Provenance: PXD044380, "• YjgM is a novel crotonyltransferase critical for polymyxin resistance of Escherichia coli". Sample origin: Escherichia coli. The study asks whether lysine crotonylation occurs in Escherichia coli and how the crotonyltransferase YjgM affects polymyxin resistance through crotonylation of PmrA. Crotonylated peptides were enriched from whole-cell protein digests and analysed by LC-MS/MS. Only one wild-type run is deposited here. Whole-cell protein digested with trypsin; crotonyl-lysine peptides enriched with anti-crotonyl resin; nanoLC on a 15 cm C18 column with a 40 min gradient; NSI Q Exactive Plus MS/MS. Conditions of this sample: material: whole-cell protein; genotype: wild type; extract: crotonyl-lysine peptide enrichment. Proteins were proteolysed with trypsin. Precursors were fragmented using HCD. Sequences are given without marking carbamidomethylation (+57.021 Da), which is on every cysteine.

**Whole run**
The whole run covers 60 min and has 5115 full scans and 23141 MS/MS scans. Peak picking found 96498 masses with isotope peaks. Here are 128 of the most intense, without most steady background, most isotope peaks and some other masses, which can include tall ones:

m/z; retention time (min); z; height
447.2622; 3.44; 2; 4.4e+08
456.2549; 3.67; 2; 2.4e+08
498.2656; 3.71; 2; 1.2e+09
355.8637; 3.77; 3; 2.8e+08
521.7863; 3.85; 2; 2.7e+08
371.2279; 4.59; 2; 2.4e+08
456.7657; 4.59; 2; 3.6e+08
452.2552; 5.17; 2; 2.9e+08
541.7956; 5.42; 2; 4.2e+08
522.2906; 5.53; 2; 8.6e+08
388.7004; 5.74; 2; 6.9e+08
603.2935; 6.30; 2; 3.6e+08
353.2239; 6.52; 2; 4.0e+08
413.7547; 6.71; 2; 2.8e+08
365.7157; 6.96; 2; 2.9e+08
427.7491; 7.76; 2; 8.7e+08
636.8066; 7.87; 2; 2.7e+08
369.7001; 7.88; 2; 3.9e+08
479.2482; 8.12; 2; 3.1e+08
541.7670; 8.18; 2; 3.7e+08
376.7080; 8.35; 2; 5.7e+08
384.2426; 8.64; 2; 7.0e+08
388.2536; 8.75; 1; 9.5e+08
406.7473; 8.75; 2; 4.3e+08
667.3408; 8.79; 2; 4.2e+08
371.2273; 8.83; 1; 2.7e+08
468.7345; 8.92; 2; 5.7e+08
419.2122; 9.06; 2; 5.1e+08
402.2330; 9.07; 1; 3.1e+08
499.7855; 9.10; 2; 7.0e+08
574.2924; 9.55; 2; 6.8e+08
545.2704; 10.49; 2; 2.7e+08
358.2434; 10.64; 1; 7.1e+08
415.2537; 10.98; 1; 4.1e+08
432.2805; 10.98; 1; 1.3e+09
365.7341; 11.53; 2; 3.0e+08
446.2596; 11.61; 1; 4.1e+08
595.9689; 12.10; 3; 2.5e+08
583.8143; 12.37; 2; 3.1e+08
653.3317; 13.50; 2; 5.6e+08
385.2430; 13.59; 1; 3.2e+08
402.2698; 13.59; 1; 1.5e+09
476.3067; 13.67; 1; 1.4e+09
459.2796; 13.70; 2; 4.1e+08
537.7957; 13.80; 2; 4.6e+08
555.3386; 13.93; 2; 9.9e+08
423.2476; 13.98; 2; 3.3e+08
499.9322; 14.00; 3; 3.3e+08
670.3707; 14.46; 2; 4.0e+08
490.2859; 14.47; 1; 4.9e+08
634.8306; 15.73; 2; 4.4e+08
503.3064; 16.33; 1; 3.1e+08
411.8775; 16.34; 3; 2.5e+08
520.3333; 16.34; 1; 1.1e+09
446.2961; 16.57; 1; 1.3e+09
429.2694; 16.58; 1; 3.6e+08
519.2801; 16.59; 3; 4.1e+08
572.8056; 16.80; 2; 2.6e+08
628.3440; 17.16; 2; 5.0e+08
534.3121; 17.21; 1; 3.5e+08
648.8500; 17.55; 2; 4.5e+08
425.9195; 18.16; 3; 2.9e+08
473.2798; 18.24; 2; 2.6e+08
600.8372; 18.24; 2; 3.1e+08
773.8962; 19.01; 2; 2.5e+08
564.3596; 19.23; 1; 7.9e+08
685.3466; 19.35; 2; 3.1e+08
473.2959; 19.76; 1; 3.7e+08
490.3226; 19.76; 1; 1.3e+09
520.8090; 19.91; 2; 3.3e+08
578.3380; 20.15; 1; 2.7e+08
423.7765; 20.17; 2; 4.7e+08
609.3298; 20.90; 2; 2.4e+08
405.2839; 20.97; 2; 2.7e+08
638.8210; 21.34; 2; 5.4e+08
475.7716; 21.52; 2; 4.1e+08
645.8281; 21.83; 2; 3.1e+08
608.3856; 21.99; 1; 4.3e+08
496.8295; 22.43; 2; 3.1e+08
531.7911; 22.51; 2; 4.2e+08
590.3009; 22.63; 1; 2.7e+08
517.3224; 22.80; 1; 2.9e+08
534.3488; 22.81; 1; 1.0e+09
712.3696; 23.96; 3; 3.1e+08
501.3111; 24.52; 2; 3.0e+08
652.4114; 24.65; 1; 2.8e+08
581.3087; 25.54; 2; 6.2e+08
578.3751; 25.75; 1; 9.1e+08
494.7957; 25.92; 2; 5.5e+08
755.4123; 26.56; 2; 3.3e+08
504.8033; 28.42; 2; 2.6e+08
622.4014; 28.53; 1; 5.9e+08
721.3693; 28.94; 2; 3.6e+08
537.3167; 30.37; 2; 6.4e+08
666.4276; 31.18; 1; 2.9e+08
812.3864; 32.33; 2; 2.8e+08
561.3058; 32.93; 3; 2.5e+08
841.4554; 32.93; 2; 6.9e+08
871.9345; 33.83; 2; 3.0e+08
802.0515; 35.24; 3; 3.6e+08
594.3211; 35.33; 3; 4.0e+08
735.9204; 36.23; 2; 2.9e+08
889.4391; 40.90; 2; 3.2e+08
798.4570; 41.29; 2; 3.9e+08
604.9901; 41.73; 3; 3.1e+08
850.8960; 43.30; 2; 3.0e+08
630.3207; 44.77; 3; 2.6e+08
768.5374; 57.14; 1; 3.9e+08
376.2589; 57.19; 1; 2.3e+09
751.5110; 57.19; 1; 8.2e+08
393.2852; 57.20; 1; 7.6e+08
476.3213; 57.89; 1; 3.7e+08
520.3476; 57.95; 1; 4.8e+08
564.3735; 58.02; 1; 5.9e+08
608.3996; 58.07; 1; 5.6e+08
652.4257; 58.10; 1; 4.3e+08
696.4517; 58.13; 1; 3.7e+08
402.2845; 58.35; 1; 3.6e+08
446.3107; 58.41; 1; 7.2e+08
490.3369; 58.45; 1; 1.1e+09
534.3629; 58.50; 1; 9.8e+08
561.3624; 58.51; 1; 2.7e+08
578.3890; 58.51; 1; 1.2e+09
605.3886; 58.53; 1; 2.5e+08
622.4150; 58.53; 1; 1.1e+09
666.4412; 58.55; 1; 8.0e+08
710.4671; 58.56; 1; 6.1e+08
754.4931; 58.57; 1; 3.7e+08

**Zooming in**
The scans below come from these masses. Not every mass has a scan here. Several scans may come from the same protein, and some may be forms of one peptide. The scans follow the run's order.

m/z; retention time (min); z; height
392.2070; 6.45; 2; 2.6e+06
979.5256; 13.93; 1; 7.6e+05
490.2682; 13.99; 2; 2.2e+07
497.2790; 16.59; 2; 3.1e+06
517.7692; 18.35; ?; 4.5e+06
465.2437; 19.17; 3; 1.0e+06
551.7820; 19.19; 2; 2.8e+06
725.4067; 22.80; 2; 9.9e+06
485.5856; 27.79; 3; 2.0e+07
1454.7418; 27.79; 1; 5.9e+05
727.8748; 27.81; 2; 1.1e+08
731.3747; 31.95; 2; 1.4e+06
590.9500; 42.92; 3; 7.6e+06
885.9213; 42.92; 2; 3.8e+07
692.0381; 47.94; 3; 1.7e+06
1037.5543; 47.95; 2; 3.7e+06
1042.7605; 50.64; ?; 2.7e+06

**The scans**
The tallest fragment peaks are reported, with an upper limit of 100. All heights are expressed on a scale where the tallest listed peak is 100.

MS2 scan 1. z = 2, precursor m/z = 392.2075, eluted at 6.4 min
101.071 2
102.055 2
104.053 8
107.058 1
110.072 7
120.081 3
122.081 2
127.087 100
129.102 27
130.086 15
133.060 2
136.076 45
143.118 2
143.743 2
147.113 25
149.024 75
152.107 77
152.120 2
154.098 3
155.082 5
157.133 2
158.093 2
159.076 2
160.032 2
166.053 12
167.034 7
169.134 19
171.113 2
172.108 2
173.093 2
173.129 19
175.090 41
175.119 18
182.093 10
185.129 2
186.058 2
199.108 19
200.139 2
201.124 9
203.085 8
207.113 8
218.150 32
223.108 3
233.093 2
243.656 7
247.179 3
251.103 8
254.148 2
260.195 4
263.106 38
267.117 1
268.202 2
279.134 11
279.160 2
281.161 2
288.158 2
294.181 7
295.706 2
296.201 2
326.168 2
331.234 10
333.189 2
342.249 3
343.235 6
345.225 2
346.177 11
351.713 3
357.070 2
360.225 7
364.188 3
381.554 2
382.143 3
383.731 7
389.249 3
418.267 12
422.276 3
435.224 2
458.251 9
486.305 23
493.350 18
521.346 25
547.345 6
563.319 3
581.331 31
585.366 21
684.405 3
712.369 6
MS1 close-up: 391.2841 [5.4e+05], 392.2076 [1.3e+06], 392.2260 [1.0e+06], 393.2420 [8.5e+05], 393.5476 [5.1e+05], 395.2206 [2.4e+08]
Matched peaks: 147.113 y1 +K; 218.150 y2 +A; 331.234 y3 +I; 418.267 y4 +S; 581.331 y5 +Y; 712.369 y6 +M; 203.085 b2 +AM; 129.102 y1-18; 130.086 y1-17; 200.139 y2-18; 201.124 y2-17; 563.319 y5-18; 175.090 a2; 346.177 internal-YSI-18; 364.188 internal-YSI; 382.143 internal-MYS; 435.224 internal-YSIA; 104.053 M immonium; 136.076 Y immonium
Top hit: AMYSIAK - 99%
Source protein: Tryptophanase (tnaA, P0A853)

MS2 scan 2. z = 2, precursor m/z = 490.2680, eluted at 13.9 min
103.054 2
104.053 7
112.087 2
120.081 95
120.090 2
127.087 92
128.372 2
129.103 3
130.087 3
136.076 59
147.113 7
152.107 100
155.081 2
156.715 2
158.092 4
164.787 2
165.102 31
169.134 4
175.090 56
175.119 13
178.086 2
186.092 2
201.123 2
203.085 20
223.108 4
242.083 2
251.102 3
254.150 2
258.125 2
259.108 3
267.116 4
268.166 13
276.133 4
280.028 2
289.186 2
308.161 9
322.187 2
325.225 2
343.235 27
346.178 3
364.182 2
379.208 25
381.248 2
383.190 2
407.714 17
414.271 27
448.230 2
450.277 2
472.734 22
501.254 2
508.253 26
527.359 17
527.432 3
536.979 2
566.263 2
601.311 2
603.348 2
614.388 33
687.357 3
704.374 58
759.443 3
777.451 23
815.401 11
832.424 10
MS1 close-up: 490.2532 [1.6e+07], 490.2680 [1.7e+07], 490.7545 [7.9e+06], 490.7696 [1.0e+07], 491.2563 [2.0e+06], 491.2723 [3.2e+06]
Relative to scan 1, the neutral mass is about 196.12 Da heavier. Recurring here: that scan's b2 and y1. Moved by the same mass: scan 1's y2 to 414.271 (y3 here), y3 to 527.359 (y4 here), y4 to 614.388 (y5 here), y5 to 777.451 (y6 here).
Matched peaks: 147.113 y1 +K; 343.235 y2 +K(cr); 414.271 y3 +A; 527.359 y4 +I; 614.388 y5 +S; 777.451 y6 +Y; 203.085 b2 +AM; 566.263 b5 +YSI; 129.103 y1-18; 130.087 y1-17; 325.225 y2-18; 759.443 y6-18; 175.090 a2; 381.248 internal-IAK(cr); 104.053 M immonium; 136.076 Y immonium
Top hit: AMYSIAK(cr)K - 99%
Source protein: Tryptophanase (tnaA, P0A853)

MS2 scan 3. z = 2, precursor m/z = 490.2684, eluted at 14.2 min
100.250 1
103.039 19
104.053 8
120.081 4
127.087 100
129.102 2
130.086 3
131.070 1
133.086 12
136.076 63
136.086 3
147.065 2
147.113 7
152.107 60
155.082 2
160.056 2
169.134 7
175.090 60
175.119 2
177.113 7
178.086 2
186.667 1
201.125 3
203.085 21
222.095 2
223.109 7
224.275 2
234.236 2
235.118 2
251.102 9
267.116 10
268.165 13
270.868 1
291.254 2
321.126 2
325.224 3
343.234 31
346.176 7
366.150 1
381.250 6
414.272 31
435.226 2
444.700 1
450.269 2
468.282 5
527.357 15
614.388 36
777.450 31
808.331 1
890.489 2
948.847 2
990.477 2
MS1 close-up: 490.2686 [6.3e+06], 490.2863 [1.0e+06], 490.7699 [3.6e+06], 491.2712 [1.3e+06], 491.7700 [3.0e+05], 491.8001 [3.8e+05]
The same precursor as scan 2 and at about the same time. Shared peaks include that scan's b2, y1, y2, y3, y4, y5 and y6.
Matched peaks: 147.113 y1 +K; 343.234 y2 +K(cr); 414.272 y3 +A; 527.357 y4 +I; 614.388 y5 +S; 777.450 y6 +Y; 203.085 b2 +AM; 366.150 b3 +Y; 129.102 y1-18; 130.086 y1-17; 325.224 y2-18; 890.489 y7-18; 175.090 a2; 201.125 internal-SI; 223.109 internal-YS-28; 251.102 internal-YS; 268.165 internal-AK(cr); 381.250 internal-IAK(cr); 435.226 internal-YSIA; 468.282 internal-SIAK(cr); 104.053 M immonium; 136.076 Y immonium
Top hit: AMYSIAK(cr)K - 99%
Source protein: Tryptophanase (tnaA, P0A853)

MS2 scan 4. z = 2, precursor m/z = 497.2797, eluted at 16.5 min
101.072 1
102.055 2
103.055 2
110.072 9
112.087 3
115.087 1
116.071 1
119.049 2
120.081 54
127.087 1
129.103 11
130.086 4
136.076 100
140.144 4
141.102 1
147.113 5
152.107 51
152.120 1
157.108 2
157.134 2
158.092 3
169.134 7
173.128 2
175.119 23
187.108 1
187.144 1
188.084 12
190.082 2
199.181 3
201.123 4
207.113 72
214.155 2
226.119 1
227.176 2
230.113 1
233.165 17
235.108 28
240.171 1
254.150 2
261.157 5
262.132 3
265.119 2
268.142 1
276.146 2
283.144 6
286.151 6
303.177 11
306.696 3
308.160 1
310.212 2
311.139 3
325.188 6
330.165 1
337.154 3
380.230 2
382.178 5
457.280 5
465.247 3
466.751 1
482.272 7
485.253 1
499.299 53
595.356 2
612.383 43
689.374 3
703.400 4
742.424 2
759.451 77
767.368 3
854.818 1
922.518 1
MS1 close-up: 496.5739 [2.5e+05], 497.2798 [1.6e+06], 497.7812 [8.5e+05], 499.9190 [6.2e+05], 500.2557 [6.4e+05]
Matched peaks: 175.119 y1 +R; 303.177 y2 +Q; 499.299 y3 +K(cr); 612.383 y4 +I; 306.696 y4^2; 759.451 y5 +F; 380.230 y5^2; 922.518 y6 +Y; 235.108 b2 +AY; 382.178 b3 +F; 157.108 y1-18; 158.092 y1-17; 286.151 y2-17; 482.272 y3-17; 595.356 y4-17; 742.424 y5-17; 207.113 a2; 283.144 internal-YF-28; 310.212 internal-IK(cr); 311.139 internal-YF; 325.188 internal-K(cr)Q; 457.280 internal-FIK(cr); 101.072 Q immonium; 112.087 R-17 immonium; 120.081 F immonium; 136.076 Y immonium
Top hit: AYFIK(cr)QR - 90%
Source protein: Tryptophanase (tnaA, P0A853)

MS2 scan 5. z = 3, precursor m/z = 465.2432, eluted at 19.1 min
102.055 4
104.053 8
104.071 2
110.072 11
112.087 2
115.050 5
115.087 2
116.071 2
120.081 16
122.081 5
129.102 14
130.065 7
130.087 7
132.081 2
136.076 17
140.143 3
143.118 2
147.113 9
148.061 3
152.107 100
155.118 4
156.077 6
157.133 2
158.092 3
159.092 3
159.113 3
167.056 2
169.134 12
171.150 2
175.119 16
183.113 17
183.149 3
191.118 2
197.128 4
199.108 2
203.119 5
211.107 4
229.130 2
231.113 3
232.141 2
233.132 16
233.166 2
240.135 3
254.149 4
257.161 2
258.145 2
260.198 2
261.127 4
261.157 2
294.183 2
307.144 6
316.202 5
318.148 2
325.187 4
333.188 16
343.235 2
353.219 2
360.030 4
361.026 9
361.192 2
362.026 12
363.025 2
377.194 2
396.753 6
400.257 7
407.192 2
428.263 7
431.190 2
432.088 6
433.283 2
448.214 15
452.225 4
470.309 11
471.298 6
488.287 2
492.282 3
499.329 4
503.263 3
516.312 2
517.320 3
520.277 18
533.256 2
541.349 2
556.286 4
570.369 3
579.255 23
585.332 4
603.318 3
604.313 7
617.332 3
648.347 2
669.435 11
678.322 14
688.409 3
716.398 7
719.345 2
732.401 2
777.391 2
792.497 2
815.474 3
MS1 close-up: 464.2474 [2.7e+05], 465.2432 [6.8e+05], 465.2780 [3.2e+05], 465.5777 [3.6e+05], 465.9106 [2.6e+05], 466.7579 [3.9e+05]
Matched peaks: 175.119 y1 +R; 333.188 y3 +SA; 448.214 y4 +D; 579.255 y5 +M; 678.322 y6 +V; 777.391 y7 +V; 407.192 b3 +KYD; 520.277 b4 +I; 617.332 b5 +P; 716.398 b6 +V; 815.474 b7 +V; 158.092 y1-17; 229.130 y2-17; 431.190 y4-17; 492.282 a4; 104.053 M immonium; 112.087 R-17 immonium; 136.076 Y immonium
Top hit: KYDIPVVMDSAR - 99%
Source protein: Tryptophanase (tnaA, P0A853)

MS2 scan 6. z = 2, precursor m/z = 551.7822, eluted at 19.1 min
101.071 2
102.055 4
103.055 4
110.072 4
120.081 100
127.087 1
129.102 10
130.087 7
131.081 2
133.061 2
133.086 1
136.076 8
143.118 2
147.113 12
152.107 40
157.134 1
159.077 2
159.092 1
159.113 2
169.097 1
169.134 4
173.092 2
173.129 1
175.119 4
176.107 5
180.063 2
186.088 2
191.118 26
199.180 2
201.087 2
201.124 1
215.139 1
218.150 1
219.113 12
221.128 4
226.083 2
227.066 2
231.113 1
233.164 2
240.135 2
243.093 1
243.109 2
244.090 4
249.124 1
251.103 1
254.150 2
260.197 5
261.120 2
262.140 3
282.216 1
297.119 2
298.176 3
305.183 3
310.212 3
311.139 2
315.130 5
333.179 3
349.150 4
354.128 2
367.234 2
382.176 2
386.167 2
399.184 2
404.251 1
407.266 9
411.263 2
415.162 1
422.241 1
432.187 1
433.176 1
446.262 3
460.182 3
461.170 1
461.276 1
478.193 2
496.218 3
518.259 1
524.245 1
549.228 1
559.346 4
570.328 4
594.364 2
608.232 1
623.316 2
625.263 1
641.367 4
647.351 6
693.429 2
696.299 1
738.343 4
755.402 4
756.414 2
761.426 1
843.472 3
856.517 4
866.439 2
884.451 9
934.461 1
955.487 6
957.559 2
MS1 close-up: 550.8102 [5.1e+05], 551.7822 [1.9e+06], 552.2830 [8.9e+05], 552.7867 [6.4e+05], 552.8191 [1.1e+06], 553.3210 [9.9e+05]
Matched peaks: 147.113 y1 +K; 260.197 y2 +I; 407.266 y3 +F; 570.328 y4 +Y; 641.367 y5 +A; 755.402 y6 +N; 884.451 y7 +E; 955.487 y8 +A; 219.113 b2 +FA; 696.299 b6; 129.102 y1-18; 130.087 y1-17; 866.439 y7-18; 191.118 a2; 173.092 internal-AE-28; 186.088 internal-NA; 201.087 internal-AE; 297.119 internal-AEN-18; 311.139 internal-YF; 315.130 internal-AEN; 349.150 internal-NAY; 382.176 internal-AYF; 386.167 internal-AENA; 478.193 internal-ENAY; 496.218 internal-NAYF; 102.055 E immonium; 120.081 F immonium; 136.076 Y immonium
Top hit: FAENAYFIK - 99%
Source protein: Tryptophanase (tnaA, P0A853)

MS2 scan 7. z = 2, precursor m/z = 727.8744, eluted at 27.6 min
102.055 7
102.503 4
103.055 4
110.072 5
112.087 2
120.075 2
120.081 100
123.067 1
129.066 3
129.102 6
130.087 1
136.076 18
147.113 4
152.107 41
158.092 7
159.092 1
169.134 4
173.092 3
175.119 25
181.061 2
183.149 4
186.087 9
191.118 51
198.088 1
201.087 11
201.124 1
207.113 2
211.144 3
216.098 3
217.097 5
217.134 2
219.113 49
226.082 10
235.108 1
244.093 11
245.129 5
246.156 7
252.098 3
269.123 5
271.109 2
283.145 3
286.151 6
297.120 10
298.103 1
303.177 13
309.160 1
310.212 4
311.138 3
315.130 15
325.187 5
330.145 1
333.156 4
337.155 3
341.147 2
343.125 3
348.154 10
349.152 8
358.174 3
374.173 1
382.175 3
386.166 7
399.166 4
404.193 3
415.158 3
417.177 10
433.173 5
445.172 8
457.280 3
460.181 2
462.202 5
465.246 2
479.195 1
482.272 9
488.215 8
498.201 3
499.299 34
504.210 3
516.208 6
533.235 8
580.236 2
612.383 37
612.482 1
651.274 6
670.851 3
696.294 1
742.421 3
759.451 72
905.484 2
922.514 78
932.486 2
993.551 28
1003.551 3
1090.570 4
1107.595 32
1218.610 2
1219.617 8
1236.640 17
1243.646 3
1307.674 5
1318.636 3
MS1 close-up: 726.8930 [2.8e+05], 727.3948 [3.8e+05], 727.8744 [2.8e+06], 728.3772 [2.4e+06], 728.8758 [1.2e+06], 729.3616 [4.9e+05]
Relative to scan 4, the neutral mass is about 461.19 Da heavier. Shared peaks include scan 4's y1, y2, y3, y4, y5 and y6. Shifted by that mass: scan 4's b2 to 696.294 (b6 here).
Matched peaks: 175.119 y1 +R; 303.177 y2 +Q; 499.299 y3 +K(cr); 612.383 y4 +I; 759.451 y5 +F; 922.514 y6 +Y; 993.551 y7 +A; 1107.595 y8 +N; 1236.640 y9 +E; 1307.674 y10 +A; 219.113 b2 +FA; 348.154 b3 +E; 462.202 b4 +N; 533.235 b5 +A; 696.294 b6 +Y; 158.092 y1-17; 286.151 y2-17; 482.272 y3-17; 742.421 y5-17; 905.484 y6-17; 1090.570 y8-17; 1219.617 y9-17; 330.145 b3-18; 445.172 b4-17; 516.208 b5-17; 191.118 a2; 173.092 internal-AE-28; 186.087 internal-NA; 201.087 internal-AE; 207.113 internal-AY-28; 216.098 internal-EN-28; 226.082 internal-EN-18; 235.108 internal-AY; 244.093 internal-EN; 283.145 internal-YF-28; 297.120 internal-AEN-18; 310.212 internal-IK(cr); 311.138 internal-YF; 315.130 internal-AEN; 325.187 internal-K(cr)Q; 349.152 internal-NAY; 382.175 internal-AYF; 386.166 internal-AENA; 457.280 internal-FIK(cr); 102.055 E immonium; 112.087 R-17 immonium; 120.081 F immonium; 136.076 Y immonium
Top hit: FAENAYFIK(cr)QR - 99%
Source protein: Tryptophanase (tnaA, P0A853)

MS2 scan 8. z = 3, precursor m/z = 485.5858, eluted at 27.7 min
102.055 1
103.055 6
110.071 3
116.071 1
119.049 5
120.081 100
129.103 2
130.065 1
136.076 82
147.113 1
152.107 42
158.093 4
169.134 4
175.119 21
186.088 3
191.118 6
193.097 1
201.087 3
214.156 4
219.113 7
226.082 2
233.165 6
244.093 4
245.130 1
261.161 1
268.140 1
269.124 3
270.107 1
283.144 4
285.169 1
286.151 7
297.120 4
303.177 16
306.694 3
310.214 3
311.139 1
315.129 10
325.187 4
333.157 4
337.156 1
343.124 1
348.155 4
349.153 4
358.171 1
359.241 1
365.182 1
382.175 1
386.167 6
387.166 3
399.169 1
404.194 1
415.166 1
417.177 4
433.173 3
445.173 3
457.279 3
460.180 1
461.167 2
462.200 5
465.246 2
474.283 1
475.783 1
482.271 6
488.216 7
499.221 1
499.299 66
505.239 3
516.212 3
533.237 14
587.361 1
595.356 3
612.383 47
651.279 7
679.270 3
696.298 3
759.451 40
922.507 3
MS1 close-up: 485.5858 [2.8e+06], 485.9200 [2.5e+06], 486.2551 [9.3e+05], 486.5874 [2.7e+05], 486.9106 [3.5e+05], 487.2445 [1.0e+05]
The same neutral mass as scan 7, at another charge and at about the same time. Shared peaks include scan 7's b5, b6, y1, y2, y3, y4, y5 and y6.
Matched peaks: 175.119 y1 +R; 303.177 y2 +Q; 499.299 y3 +K(cr); 612.383 y4 +I; 306.694 y4^2; 759.451 y5 +F; 922.507 y6 +Y; 219.113 b2 +FA; 348.155 b3 +E; 462.200 b4 +N; 533.237 b5 +A; 696.298 b6 +Y; 158.093 y1-17; 285.169 y2-18; 286.151 y2-17; 482.271 y3-17; 595.356 y4-17; 445.173 b4-17; 516.212 b5-17; 679.270 b6-17; 191.118 a2; 505.239 a5; 186.088 internal-NA; 201.087 internal-AE; 226.082 internal-EN-18; 233.165 internal-FI-28; 244.093 internal-EN; 261.161 internal-FI; 283.144 internal-YF-28; 297.120 internal-AEN-18; 310.214 internal-IK(cr); 311.139 internal-YF; 315.129 internal-AEN; 325.187 internal-K(cr)Q; 349.153 internal-NAY; 382.175 internal-AYF; 386.167 internal-AENA; 457.279 internal-FIK(cr); 102.055 E immonium; 120.081 F immonium; 136.076 Y immonium
Top hit: FAENAYFIK(cr)QR - 99%
Source protein: Tryptophanase (tnaA, P0A853)

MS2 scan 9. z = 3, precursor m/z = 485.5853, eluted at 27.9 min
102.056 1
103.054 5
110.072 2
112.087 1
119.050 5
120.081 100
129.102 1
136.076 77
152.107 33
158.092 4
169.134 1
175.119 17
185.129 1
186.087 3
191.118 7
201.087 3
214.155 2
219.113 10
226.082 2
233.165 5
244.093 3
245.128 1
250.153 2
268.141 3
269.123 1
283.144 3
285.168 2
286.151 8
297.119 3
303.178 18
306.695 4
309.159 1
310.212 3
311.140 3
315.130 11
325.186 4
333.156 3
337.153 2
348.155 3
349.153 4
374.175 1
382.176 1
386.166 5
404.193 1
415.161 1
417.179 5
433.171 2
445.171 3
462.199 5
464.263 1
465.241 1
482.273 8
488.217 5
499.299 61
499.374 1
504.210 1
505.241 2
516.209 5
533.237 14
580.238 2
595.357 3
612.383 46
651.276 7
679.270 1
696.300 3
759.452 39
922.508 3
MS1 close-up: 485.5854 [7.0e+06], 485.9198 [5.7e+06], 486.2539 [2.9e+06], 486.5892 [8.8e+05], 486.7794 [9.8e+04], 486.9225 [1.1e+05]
The same neutral mass as scan 7, in a different charge state and at about the same time. Shared peaks include scan 7's b5, b6, y1, y2, y3, y4, y5 and y6.
Matched peaks: 175.119 y1 +R; 303.178 y2 +Q; 499.299 y3 +K(cr); 250.153 y3^2; 612.383 y4 +I; 306.695 y4^2; 759.452 y5 +F; 922.508 y6 +Y; 219.113 b2 +FA; 348.155 b3 +E; 462.199 b4 +N; 533.237 b5 +A; 696.300 b6 +Y; 158.092 y1-17; 285.168 y2-18; 286.151 y2-17; 482.273 y3-17; 595.357 y4-17; 445.171 b4-17; 516.209 b5-17; 679.270 b6-17; 191.118 a2; 505.241 a5; 186.087 internal-NA; 201.087 internal-AE; 226.082 internal-EN-18; 244.093 internal-EN; 283.144 internal-YF-28; 297.119 internal-AEN-18; 310.212 internal-IK(cr); 311.140 internal-YF; 315.130 internal-AEN; 325.186 internal-K(cr)Q; 349.153 internal-NAY; 382.176 internal-AYF; 386.166 internal-AENA; 102.056 E immonium; 112.087 R-17 immonium; 120.081 F immonium; 136.076 Y immonium
Top hit: FAENAYFIK(cr)QR - 99%
Source protein: Tryptophanase (tnaA, P0A853)

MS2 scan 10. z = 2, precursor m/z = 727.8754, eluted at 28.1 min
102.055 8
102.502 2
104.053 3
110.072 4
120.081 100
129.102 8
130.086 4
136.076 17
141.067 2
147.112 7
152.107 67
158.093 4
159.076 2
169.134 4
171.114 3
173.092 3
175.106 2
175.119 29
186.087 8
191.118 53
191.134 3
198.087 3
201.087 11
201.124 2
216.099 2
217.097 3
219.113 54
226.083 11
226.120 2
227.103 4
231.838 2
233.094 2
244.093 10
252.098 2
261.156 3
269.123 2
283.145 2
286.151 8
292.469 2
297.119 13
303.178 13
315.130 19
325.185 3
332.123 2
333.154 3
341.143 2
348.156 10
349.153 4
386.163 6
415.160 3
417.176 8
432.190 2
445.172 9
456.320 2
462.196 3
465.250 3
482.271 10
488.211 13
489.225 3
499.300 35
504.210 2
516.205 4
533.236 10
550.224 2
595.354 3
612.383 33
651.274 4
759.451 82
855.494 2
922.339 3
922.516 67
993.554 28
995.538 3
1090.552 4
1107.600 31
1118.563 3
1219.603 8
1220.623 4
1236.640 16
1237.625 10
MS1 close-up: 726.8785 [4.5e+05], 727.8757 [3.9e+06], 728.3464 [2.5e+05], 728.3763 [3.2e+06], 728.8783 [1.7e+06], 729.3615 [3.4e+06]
The same neutral mass as scan 8, at another charge and at about the same time. Shared peaks include that scan's b4, b5, y1, y2, y3, y4, y5 and y6.
Matched peaks: 175.119 y1 +R; 303.178 y2 +Q; 499.300 y3 +K(cr); 612.383 y4 +I; 759.451 y5 +F; 922.516 y6 +Y; 993.554 y7 +A; 1107.600 y8 +N; 1236.640 y9 +E; 219.113 b2 +FA; 348.156 b3 +E; 462.196 b4 +N; 533.236 b5 +A; 158.093 y1-17; 286.151 y2-17; 482.271 y3-17; 595.354 y4-17; 1219.603 y9-17; 445.172 b4-17; 516.205 b5-17; 191.118 a2; 173.092 internal-AE-28; 186.087 internal-NA; 201.087 internal-AE; 216.099 internal-EN-28; 226.083 internal-EN-18; 244.093 internal-EN; 297.119 internal-AEN-18; 315.130 internal-AEN; 325.185 internal-K(cr)Q; 349.153 internal-NAY; 102.055 E immonium; 120.081 F immonium; 136.076 Y immonium
Top hit: FAENAYFIK(cr)QR - 99%
Source protein: Tryptophanase (tnaA, P0A853)

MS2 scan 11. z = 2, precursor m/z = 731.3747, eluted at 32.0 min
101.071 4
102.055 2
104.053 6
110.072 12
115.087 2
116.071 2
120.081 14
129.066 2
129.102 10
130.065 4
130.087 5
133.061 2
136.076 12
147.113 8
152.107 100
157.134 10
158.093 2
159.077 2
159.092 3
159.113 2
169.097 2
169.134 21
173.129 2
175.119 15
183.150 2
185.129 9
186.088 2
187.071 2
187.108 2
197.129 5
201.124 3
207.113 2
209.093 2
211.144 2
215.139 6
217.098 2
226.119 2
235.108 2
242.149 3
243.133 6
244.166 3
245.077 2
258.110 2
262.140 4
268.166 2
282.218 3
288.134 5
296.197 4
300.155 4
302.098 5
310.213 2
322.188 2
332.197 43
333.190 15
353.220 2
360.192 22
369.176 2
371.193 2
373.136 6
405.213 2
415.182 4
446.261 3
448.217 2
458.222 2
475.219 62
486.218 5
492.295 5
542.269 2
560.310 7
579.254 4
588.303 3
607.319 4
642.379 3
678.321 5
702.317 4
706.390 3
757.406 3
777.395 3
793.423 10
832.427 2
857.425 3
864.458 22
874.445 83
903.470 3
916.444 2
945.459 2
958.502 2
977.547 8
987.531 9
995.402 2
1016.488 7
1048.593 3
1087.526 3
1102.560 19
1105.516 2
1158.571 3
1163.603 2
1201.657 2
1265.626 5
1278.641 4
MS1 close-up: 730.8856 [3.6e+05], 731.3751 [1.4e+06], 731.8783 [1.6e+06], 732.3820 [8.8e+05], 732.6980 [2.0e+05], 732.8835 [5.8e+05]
Relative to scan 5, the neutral mass is about 68.03 Da heavier. The peaks in common include scan 5's y1, y3, y4, y5, y6 and y7. Moved by the same mass: that scan's b3 to 475.219, b4 to 588.303.
Matched peaks: 175.119 y1 +R; 333.190 y3 +SA; 448.217 y4 +D; 579.254 y5 +M; 678.321 y6 +V; 777.395 y7 +V; 874.445 y8 +P; 987.531 y9 +I; 1102.560 y10 +D; 1265.626 y11 +Y; 360.192 b2 +K(cr)Y; 475.219 b3 +D; 588.303 b4 +I; 158.093 y1-17; 857.425 y8-17; 169.134 a1; 332.197 a2; 560.310 a4; 159.077 internal-SA; 183.150 internal-IP-28; 197.129 internal-PV; 211.144 internal-IP; 296.197 internal-PVV; 310.213 internal-IPV; 542.269 internal-PVVMD; 104.053 M immonium; 136.076 Y immonium
Top hit: K(cr)YDIPVVMDSAR - 99%
Source protein: Tryptophanase (tnaA, P0A853)

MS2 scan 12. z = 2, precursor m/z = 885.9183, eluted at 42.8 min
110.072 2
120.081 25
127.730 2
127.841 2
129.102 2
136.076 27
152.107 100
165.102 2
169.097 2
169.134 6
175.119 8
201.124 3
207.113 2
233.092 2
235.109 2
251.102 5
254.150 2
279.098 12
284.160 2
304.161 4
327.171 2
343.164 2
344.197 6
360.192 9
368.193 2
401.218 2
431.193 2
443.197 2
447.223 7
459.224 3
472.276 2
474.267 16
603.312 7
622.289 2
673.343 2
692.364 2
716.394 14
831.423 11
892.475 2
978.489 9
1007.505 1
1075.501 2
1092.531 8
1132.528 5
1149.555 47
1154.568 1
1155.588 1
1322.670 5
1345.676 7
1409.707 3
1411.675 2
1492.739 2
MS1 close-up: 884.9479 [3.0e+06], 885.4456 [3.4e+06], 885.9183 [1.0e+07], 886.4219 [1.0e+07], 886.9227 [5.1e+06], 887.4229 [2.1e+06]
Matched peaks: 175.119 y1 +R; 304.161 y2 +E; 474.267 y4 +GL; 603.312 y5 +E; 716.394 y6 +L; 831.423 y7 +D; 978.489 y8 +F; 1092.531 y9 +N; 1149.555 y10 +G; 1345.676 y11 +K(cr); 673.343 y11^2; 1492.739 y12 +F; 279.098 b2 +YD; 622.289 b4 +FK(cr); 1075.501 y9-17; 1132.528 y10-17; 251.102 a2; 254.150 internal-K(cr)G; 344.197 internal-FK(cr); 368.193 internal-K(cr)GN; 401.218 internal-FK(cr)G; 459.224 internal-DFK(cr); 120.081 F immonium; 136.076 Y immonium
Top hit: YDFK(cr)GNFDLEGLER - 99%
Source protein: Tryptophanase (tnaA, P0A853)

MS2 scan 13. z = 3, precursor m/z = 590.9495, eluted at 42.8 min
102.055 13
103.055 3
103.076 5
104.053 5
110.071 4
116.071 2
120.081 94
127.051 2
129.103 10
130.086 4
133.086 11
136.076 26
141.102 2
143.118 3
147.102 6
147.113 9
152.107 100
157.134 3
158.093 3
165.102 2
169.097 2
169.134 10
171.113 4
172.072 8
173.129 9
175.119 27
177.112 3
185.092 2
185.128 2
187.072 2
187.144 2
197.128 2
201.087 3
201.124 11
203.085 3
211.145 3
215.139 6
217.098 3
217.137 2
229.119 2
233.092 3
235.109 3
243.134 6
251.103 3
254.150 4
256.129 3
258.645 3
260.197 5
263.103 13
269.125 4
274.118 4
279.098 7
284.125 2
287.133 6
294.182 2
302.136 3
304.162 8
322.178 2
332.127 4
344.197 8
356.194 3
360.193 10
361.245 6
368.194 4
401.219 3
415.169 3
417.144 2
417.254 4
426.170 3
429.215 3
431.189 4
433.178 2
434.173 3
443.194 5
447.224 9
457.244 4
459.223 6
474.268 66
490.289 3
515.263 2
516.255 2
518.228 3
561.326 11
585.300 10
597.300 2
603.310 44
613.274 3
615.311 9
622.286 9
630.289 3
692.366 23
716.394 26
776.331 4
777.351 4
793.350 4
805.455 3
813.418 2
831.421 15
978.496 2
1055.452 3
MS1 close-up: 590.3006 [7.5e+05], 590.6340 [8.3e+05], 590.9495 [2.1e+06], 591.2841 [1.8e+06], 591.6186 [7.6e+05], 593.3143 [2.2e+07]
The same neutral mass as scan 12, at another charge and at about the same time. The peaks in common include scan 12's b4, y1, y2, y4, y5, y6, y7 and y8.
Matched peaks: 175.119 y1 +R; 304.162 y2 +E; 474.268 y4 +GL; 603.310 y5 +E; 716.394 y6 +L; 831.421 y7 +D; 978.496 y8 +F; 279.098 b2 +YD; 426.170 b3 +F; 622.286 b4 +K(cr); 793.350 b6 +GN; 1055.452 b8 +FD; 158.093 y1-17; 287.133 y2-17; 457.244 y4-17; 585.300 y5-18; 813.418 y7-18; 776.331 b6-17; 251.103 a2; 143.118 internal-GL-28; 171.113 internal-GL; 172.072 internal-GN; 187.072 internal-EG; 201.124 internal-DL-28; 215.139 internal-LE-28; 229.119 internal-DL; 235.109 internal-DF-28; 243.134 internal-LE; 254.150 internal-K(cr)G; 263.103 internal-DF; 344.197 internal-FK(cr); 368.194 internal-K(cr)GN; 401.219 internal-FK(cr)G; 459.223 internal-DFK(cr); 515.263 internal-FK(cr)GN; 102.055 E immonium; 120.081 F immonium; 136.076 Y immonium
Top hit: YDFK(cr)GNFDLEGLER - 99%
Source protein: Tryptophanase (tnaA, P0A853)

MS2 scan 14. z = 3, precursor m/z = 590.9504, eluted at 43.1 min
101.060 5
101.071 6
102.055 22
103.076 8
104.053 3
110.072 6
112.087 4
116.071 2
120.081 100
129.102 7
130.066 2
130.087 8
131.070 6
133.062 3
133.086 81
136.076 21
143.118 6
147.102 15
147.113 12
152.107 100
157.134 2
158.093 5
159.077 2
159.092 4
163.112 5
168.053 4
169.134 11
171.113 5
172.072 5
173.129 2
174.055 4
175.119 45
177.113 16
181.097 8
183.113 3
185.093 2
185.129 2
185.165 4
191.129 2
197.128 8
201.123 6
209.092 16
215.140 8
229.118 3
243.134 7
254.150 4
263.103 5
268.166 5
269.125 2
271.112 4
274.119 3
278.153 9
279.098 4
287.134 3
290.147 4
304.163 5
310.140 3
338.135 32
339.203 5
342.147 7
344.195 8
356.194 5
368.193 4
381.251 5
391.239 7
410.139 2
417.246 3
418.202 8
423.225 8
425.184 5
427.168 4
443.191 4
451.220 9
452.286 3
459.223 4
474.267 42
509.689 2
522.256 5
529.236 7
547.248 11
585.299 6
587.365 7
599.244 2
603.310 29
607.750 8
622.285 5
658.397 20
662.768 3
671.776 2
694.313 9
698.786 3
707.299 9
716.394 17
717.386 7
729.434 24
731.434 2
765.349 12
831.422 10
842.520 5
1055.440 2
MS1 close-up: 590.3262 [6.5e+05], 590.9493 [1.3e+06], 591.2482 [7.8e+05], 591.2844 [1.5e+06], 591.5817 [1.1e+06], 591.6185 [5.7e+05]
The same precursor as scan 13 and at about the same time. Recurring here: scan 13's b4, b8, y1, y2, y4, y5, y6 and y7.
Matched peaks: 175.119 y1 +R; 304.163 y2 +E; 417.246 y3 +L; 474.267 y4 +G; 603.310 y5 +E; 716.394 y6 +L; 831.422 y7 +D; 279.098 b2 +YD; 622.285 b4 +FK(cr); 1055.440 b8; 158.093 y1-17; 287.134 y2-17; 585.299 y5-18; 368.193 internal-K(cr)GN; 459.223 internal-DFK(cr); 102.055 E immonium; 112.087 R-17 immonium; 120.081 F immonium; 136.076 Y immonium
Top hit: YDFK(cr)GNFDLEGLER - 99%
Source protein: Tryptophanase (tnaA, P0A853)

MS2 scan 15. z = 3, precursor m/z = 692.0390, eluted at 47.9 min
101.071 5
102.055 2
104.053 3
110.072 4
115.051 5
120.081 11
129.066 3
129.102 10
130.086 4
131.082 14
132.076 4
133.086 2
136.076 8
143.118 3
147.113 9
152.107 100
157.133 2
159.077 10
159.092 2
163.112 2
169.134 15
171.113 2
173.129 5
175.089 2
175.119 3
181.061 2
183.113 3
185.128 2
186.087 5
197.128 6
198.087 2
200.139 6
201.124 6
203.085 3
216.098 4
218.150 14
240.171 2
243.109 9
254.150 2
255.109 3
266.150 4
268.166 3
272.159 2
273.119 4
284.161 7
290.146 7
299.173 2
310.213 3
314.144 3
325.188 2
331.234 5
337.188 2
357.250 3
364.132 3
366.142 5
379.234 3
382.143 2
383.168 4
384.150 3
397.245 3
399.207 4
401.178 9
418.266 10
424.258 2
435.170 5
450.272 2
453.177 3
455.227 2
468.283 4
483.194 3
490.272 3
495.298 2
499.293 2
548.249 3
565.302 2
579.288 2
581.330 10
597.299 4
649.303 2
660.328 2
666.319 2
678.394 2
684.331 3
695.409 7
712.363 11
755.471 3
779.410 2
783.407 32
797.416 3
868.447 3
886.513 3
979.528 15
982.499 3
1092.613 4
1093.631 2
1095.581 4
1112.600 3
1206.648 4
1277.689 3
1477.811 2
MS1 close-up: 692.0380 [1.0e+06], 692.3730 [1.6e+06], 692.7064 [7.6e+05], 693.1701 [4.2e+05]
Against scan 1, this peptide measures about 1290.69 Da heavier. Recurring here: scan 1's y1, y2, y3, y4, y5 and y6.
Matched peaks: 147.113 y1 +K; 218.150 y2 +A; 331.234 y3 +I; 418.266 y4 +S; 581.330 y5 +Y; 712.363 y6 +M; 783.407 y7 +A; 979.528 y8 +K(cr); 490.272 y8^2; 1092.613 y9 +L; 1206.648 y10 +N; 1277.689 y11 +A; 1477.811 y13 +SL; 159.077 b2 +SA; 216.098 b3 +G; 273.119 b4 +G; 401.178 b5 +Q; 597.299 b7 +PV; 684.331 b8 +S; 797.416 b9 +L; 868.447 b10 +A; 982.499 b11 +N; 1095.581 b12 +L; 129.102 y1-18; 130.086 y1-17; 200.139 y2-18; 201.124 y2-17; 198.087 b3-18; 255.109 b4-18; 383.168 b5-18; 384.150 b5-17; 579.288 b7-18; 666.319 b8-18; 779.410 b9-18; 131.082 a2; 115.051 internal-GG; 129.066 internal-AG; 157.133 internal-LA-28; 169.134 internal-PV-28; 175.089 internal-AM-28; 185.128 internal-LA; 186.087 internal-GQ; 197.128 internal-PV; 203.085 internal-AM; 240.171 internal-K(cr)A-28; 243.109 internal-GGQ; 254.150 internal-SLA-18; 266.150 internal-PVS-18; 268.166 internal-K(cr)A; 272.159 internal-SLA; 284.161 internal-PVS; 299.173 internal-LAN; 310.213 internal-LK(cr); 314.144 internal-AGGQ; 325.188 internal-QPV; 364.132 internal-MYS-18; 382.143 internal-MYS; 397.245 internal-PVSL; 399.207 internal-K(cr)AM; 424.258 internal-NLK(cr); 453.177 internal-AMYS; 468.283 internal-PVSLA; 101.071 Q immonium; 104.053 M immonium; 136.076 Y immonium
Top hit: SAGGQPVSLANLK(cr)AMYSIAK - 90%
Source protein: Tryptophanase (tnaA, P0A853)

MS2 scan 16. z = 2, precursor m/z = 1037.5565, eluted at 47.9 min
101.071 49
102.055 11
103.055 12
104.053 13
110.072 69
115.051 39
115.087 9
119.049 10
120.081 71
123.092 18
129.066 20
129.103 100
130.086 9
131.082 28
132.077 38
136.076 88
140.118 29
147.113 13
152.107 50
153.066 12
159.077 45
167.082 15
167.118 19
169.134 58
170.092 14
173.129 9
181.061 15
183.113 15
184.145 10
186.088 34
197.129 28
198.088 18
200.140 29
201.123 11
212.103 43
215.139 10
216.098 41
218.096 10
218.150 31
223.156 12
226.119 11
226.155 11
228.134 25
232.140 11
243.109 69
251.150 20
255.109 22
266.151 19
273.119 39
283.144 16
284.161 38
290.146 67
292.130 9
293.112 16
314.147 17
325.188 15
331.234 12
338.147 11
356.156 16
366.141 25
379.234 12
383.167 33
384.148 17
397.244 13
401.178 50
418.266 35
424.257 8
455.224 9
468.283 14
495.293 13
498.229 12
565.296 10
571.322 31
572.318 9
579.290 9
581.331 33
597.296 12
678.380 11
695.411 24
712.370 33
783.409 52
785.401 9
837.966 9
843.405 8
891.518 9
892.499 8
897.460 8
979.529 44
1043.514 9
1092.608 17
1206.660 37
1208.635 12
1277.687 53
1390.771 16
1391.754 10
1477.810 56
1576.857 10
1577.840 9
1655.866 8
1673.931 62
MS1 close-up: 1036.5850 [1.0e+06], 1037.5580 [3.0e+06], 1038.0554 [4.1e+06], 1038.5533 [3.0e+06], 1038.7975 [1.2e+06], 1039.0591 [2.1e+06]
The same neutral mass as scan 15, at another charge and at about the same time. Shared peaks include that scan's y5, y6, y7, y8, y9, y10, y11 and y13.
Matched peaks: 147.113 y1 +K; 218.150 y2 +A; 331.234 y3 +I; 418.266 y4 +S; 581.331 y5 +Y; 712.370 y6 +M; 783.409 y7 +A; 979.529 y8 +K(cr); 1092.608 y9 +L; 1206.660 y10 +N; 1277.687 y11 +A; 1390.771 y12 +L; 1477.810 y13 +S; 1673.931 y15 +PV; 159.077 b2 +SA; 216.098 b3 +G; 273.119 b4 +G; 401.178 b5 +Q; 498.229 b6 +P; 597.296 b7 +V; 129.103 y1-18; 130.086 y1-17; 200.140 y2-18; 201.123 y2-17; 892.499 y16-18^2; 198.088 b3-18; 255.109 b4-18; 383.167 b5-18; 384.148 b5-17; 579.290 b7-18; 131.082 a2; 186.088 internal-AGG; 243.109 internal-GGQ; 266.151 internal-PVS-18; 284.161 internal-PVS; 314.147 internal-AGGQ; 325.188 internal-QPV; 397.244 internal-PVSL; 424.257 internal-NLK(cr); 468.283 internal-PVSLA; 495.293 internal-ANLK(cr); 101.071 Q immonium; 104.053 M immonium; 136.076 Y immonium
Top hit: SAGGQPVSLANLK(cr)AMYSIAK - 90%
Source protein: Tryptophanase (tnaA, P0A853)

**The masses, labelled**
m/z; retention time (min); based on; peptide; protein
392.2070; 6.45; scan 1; AMYSIAK; tnaA
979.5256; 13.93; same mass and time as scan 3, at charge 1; AMYSIAK(cr)K; tnaA
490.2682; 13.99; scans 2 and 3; AMYSIAK(cr)K; tnaA
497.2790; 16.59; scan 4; AYFIK(cr)QR; tnaA
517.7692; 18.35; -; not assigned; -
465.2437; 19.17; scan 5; KYDIPVVMDSAR; tnaA
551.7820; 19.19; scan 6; FAENAYFIK; tnaA
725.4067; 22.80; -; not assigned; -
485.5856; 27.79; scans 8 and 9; FAENAYFIK(cr)QR; tnaA
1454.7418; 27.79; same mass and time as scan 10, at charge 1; FAENAYFIK(cr)QR; tnaA
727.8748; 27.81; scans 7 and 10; FAENAYFIK(cr)QR; tnaA
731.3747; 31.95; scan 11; K(cr)YDIPVVMDSAR; tnaA
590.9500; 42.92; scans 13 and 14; YDFK(cr)GNFDLEGLER; tnaA
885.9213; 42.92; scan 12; YDFK(cr)GNFDLEGLER; tnaA
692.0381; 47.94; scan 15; SAGGQPVSLANLK(cr)AMYSIAK; tnaA
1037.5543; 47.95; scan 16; SAGGQPVSLANLK(cr)AMYSIAK; tnaA
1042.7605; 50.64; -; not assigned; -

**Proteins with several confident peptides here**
- Scans 1, 2, 3, 4, 5, 6, 7, 8, 9, 10, 11, 12, 13, 14, 15 and 16: 8 peptides of Tryptophanase (tnaA, P0A853). These scans cover residues 165-178 and 199-241 of its 471 residues.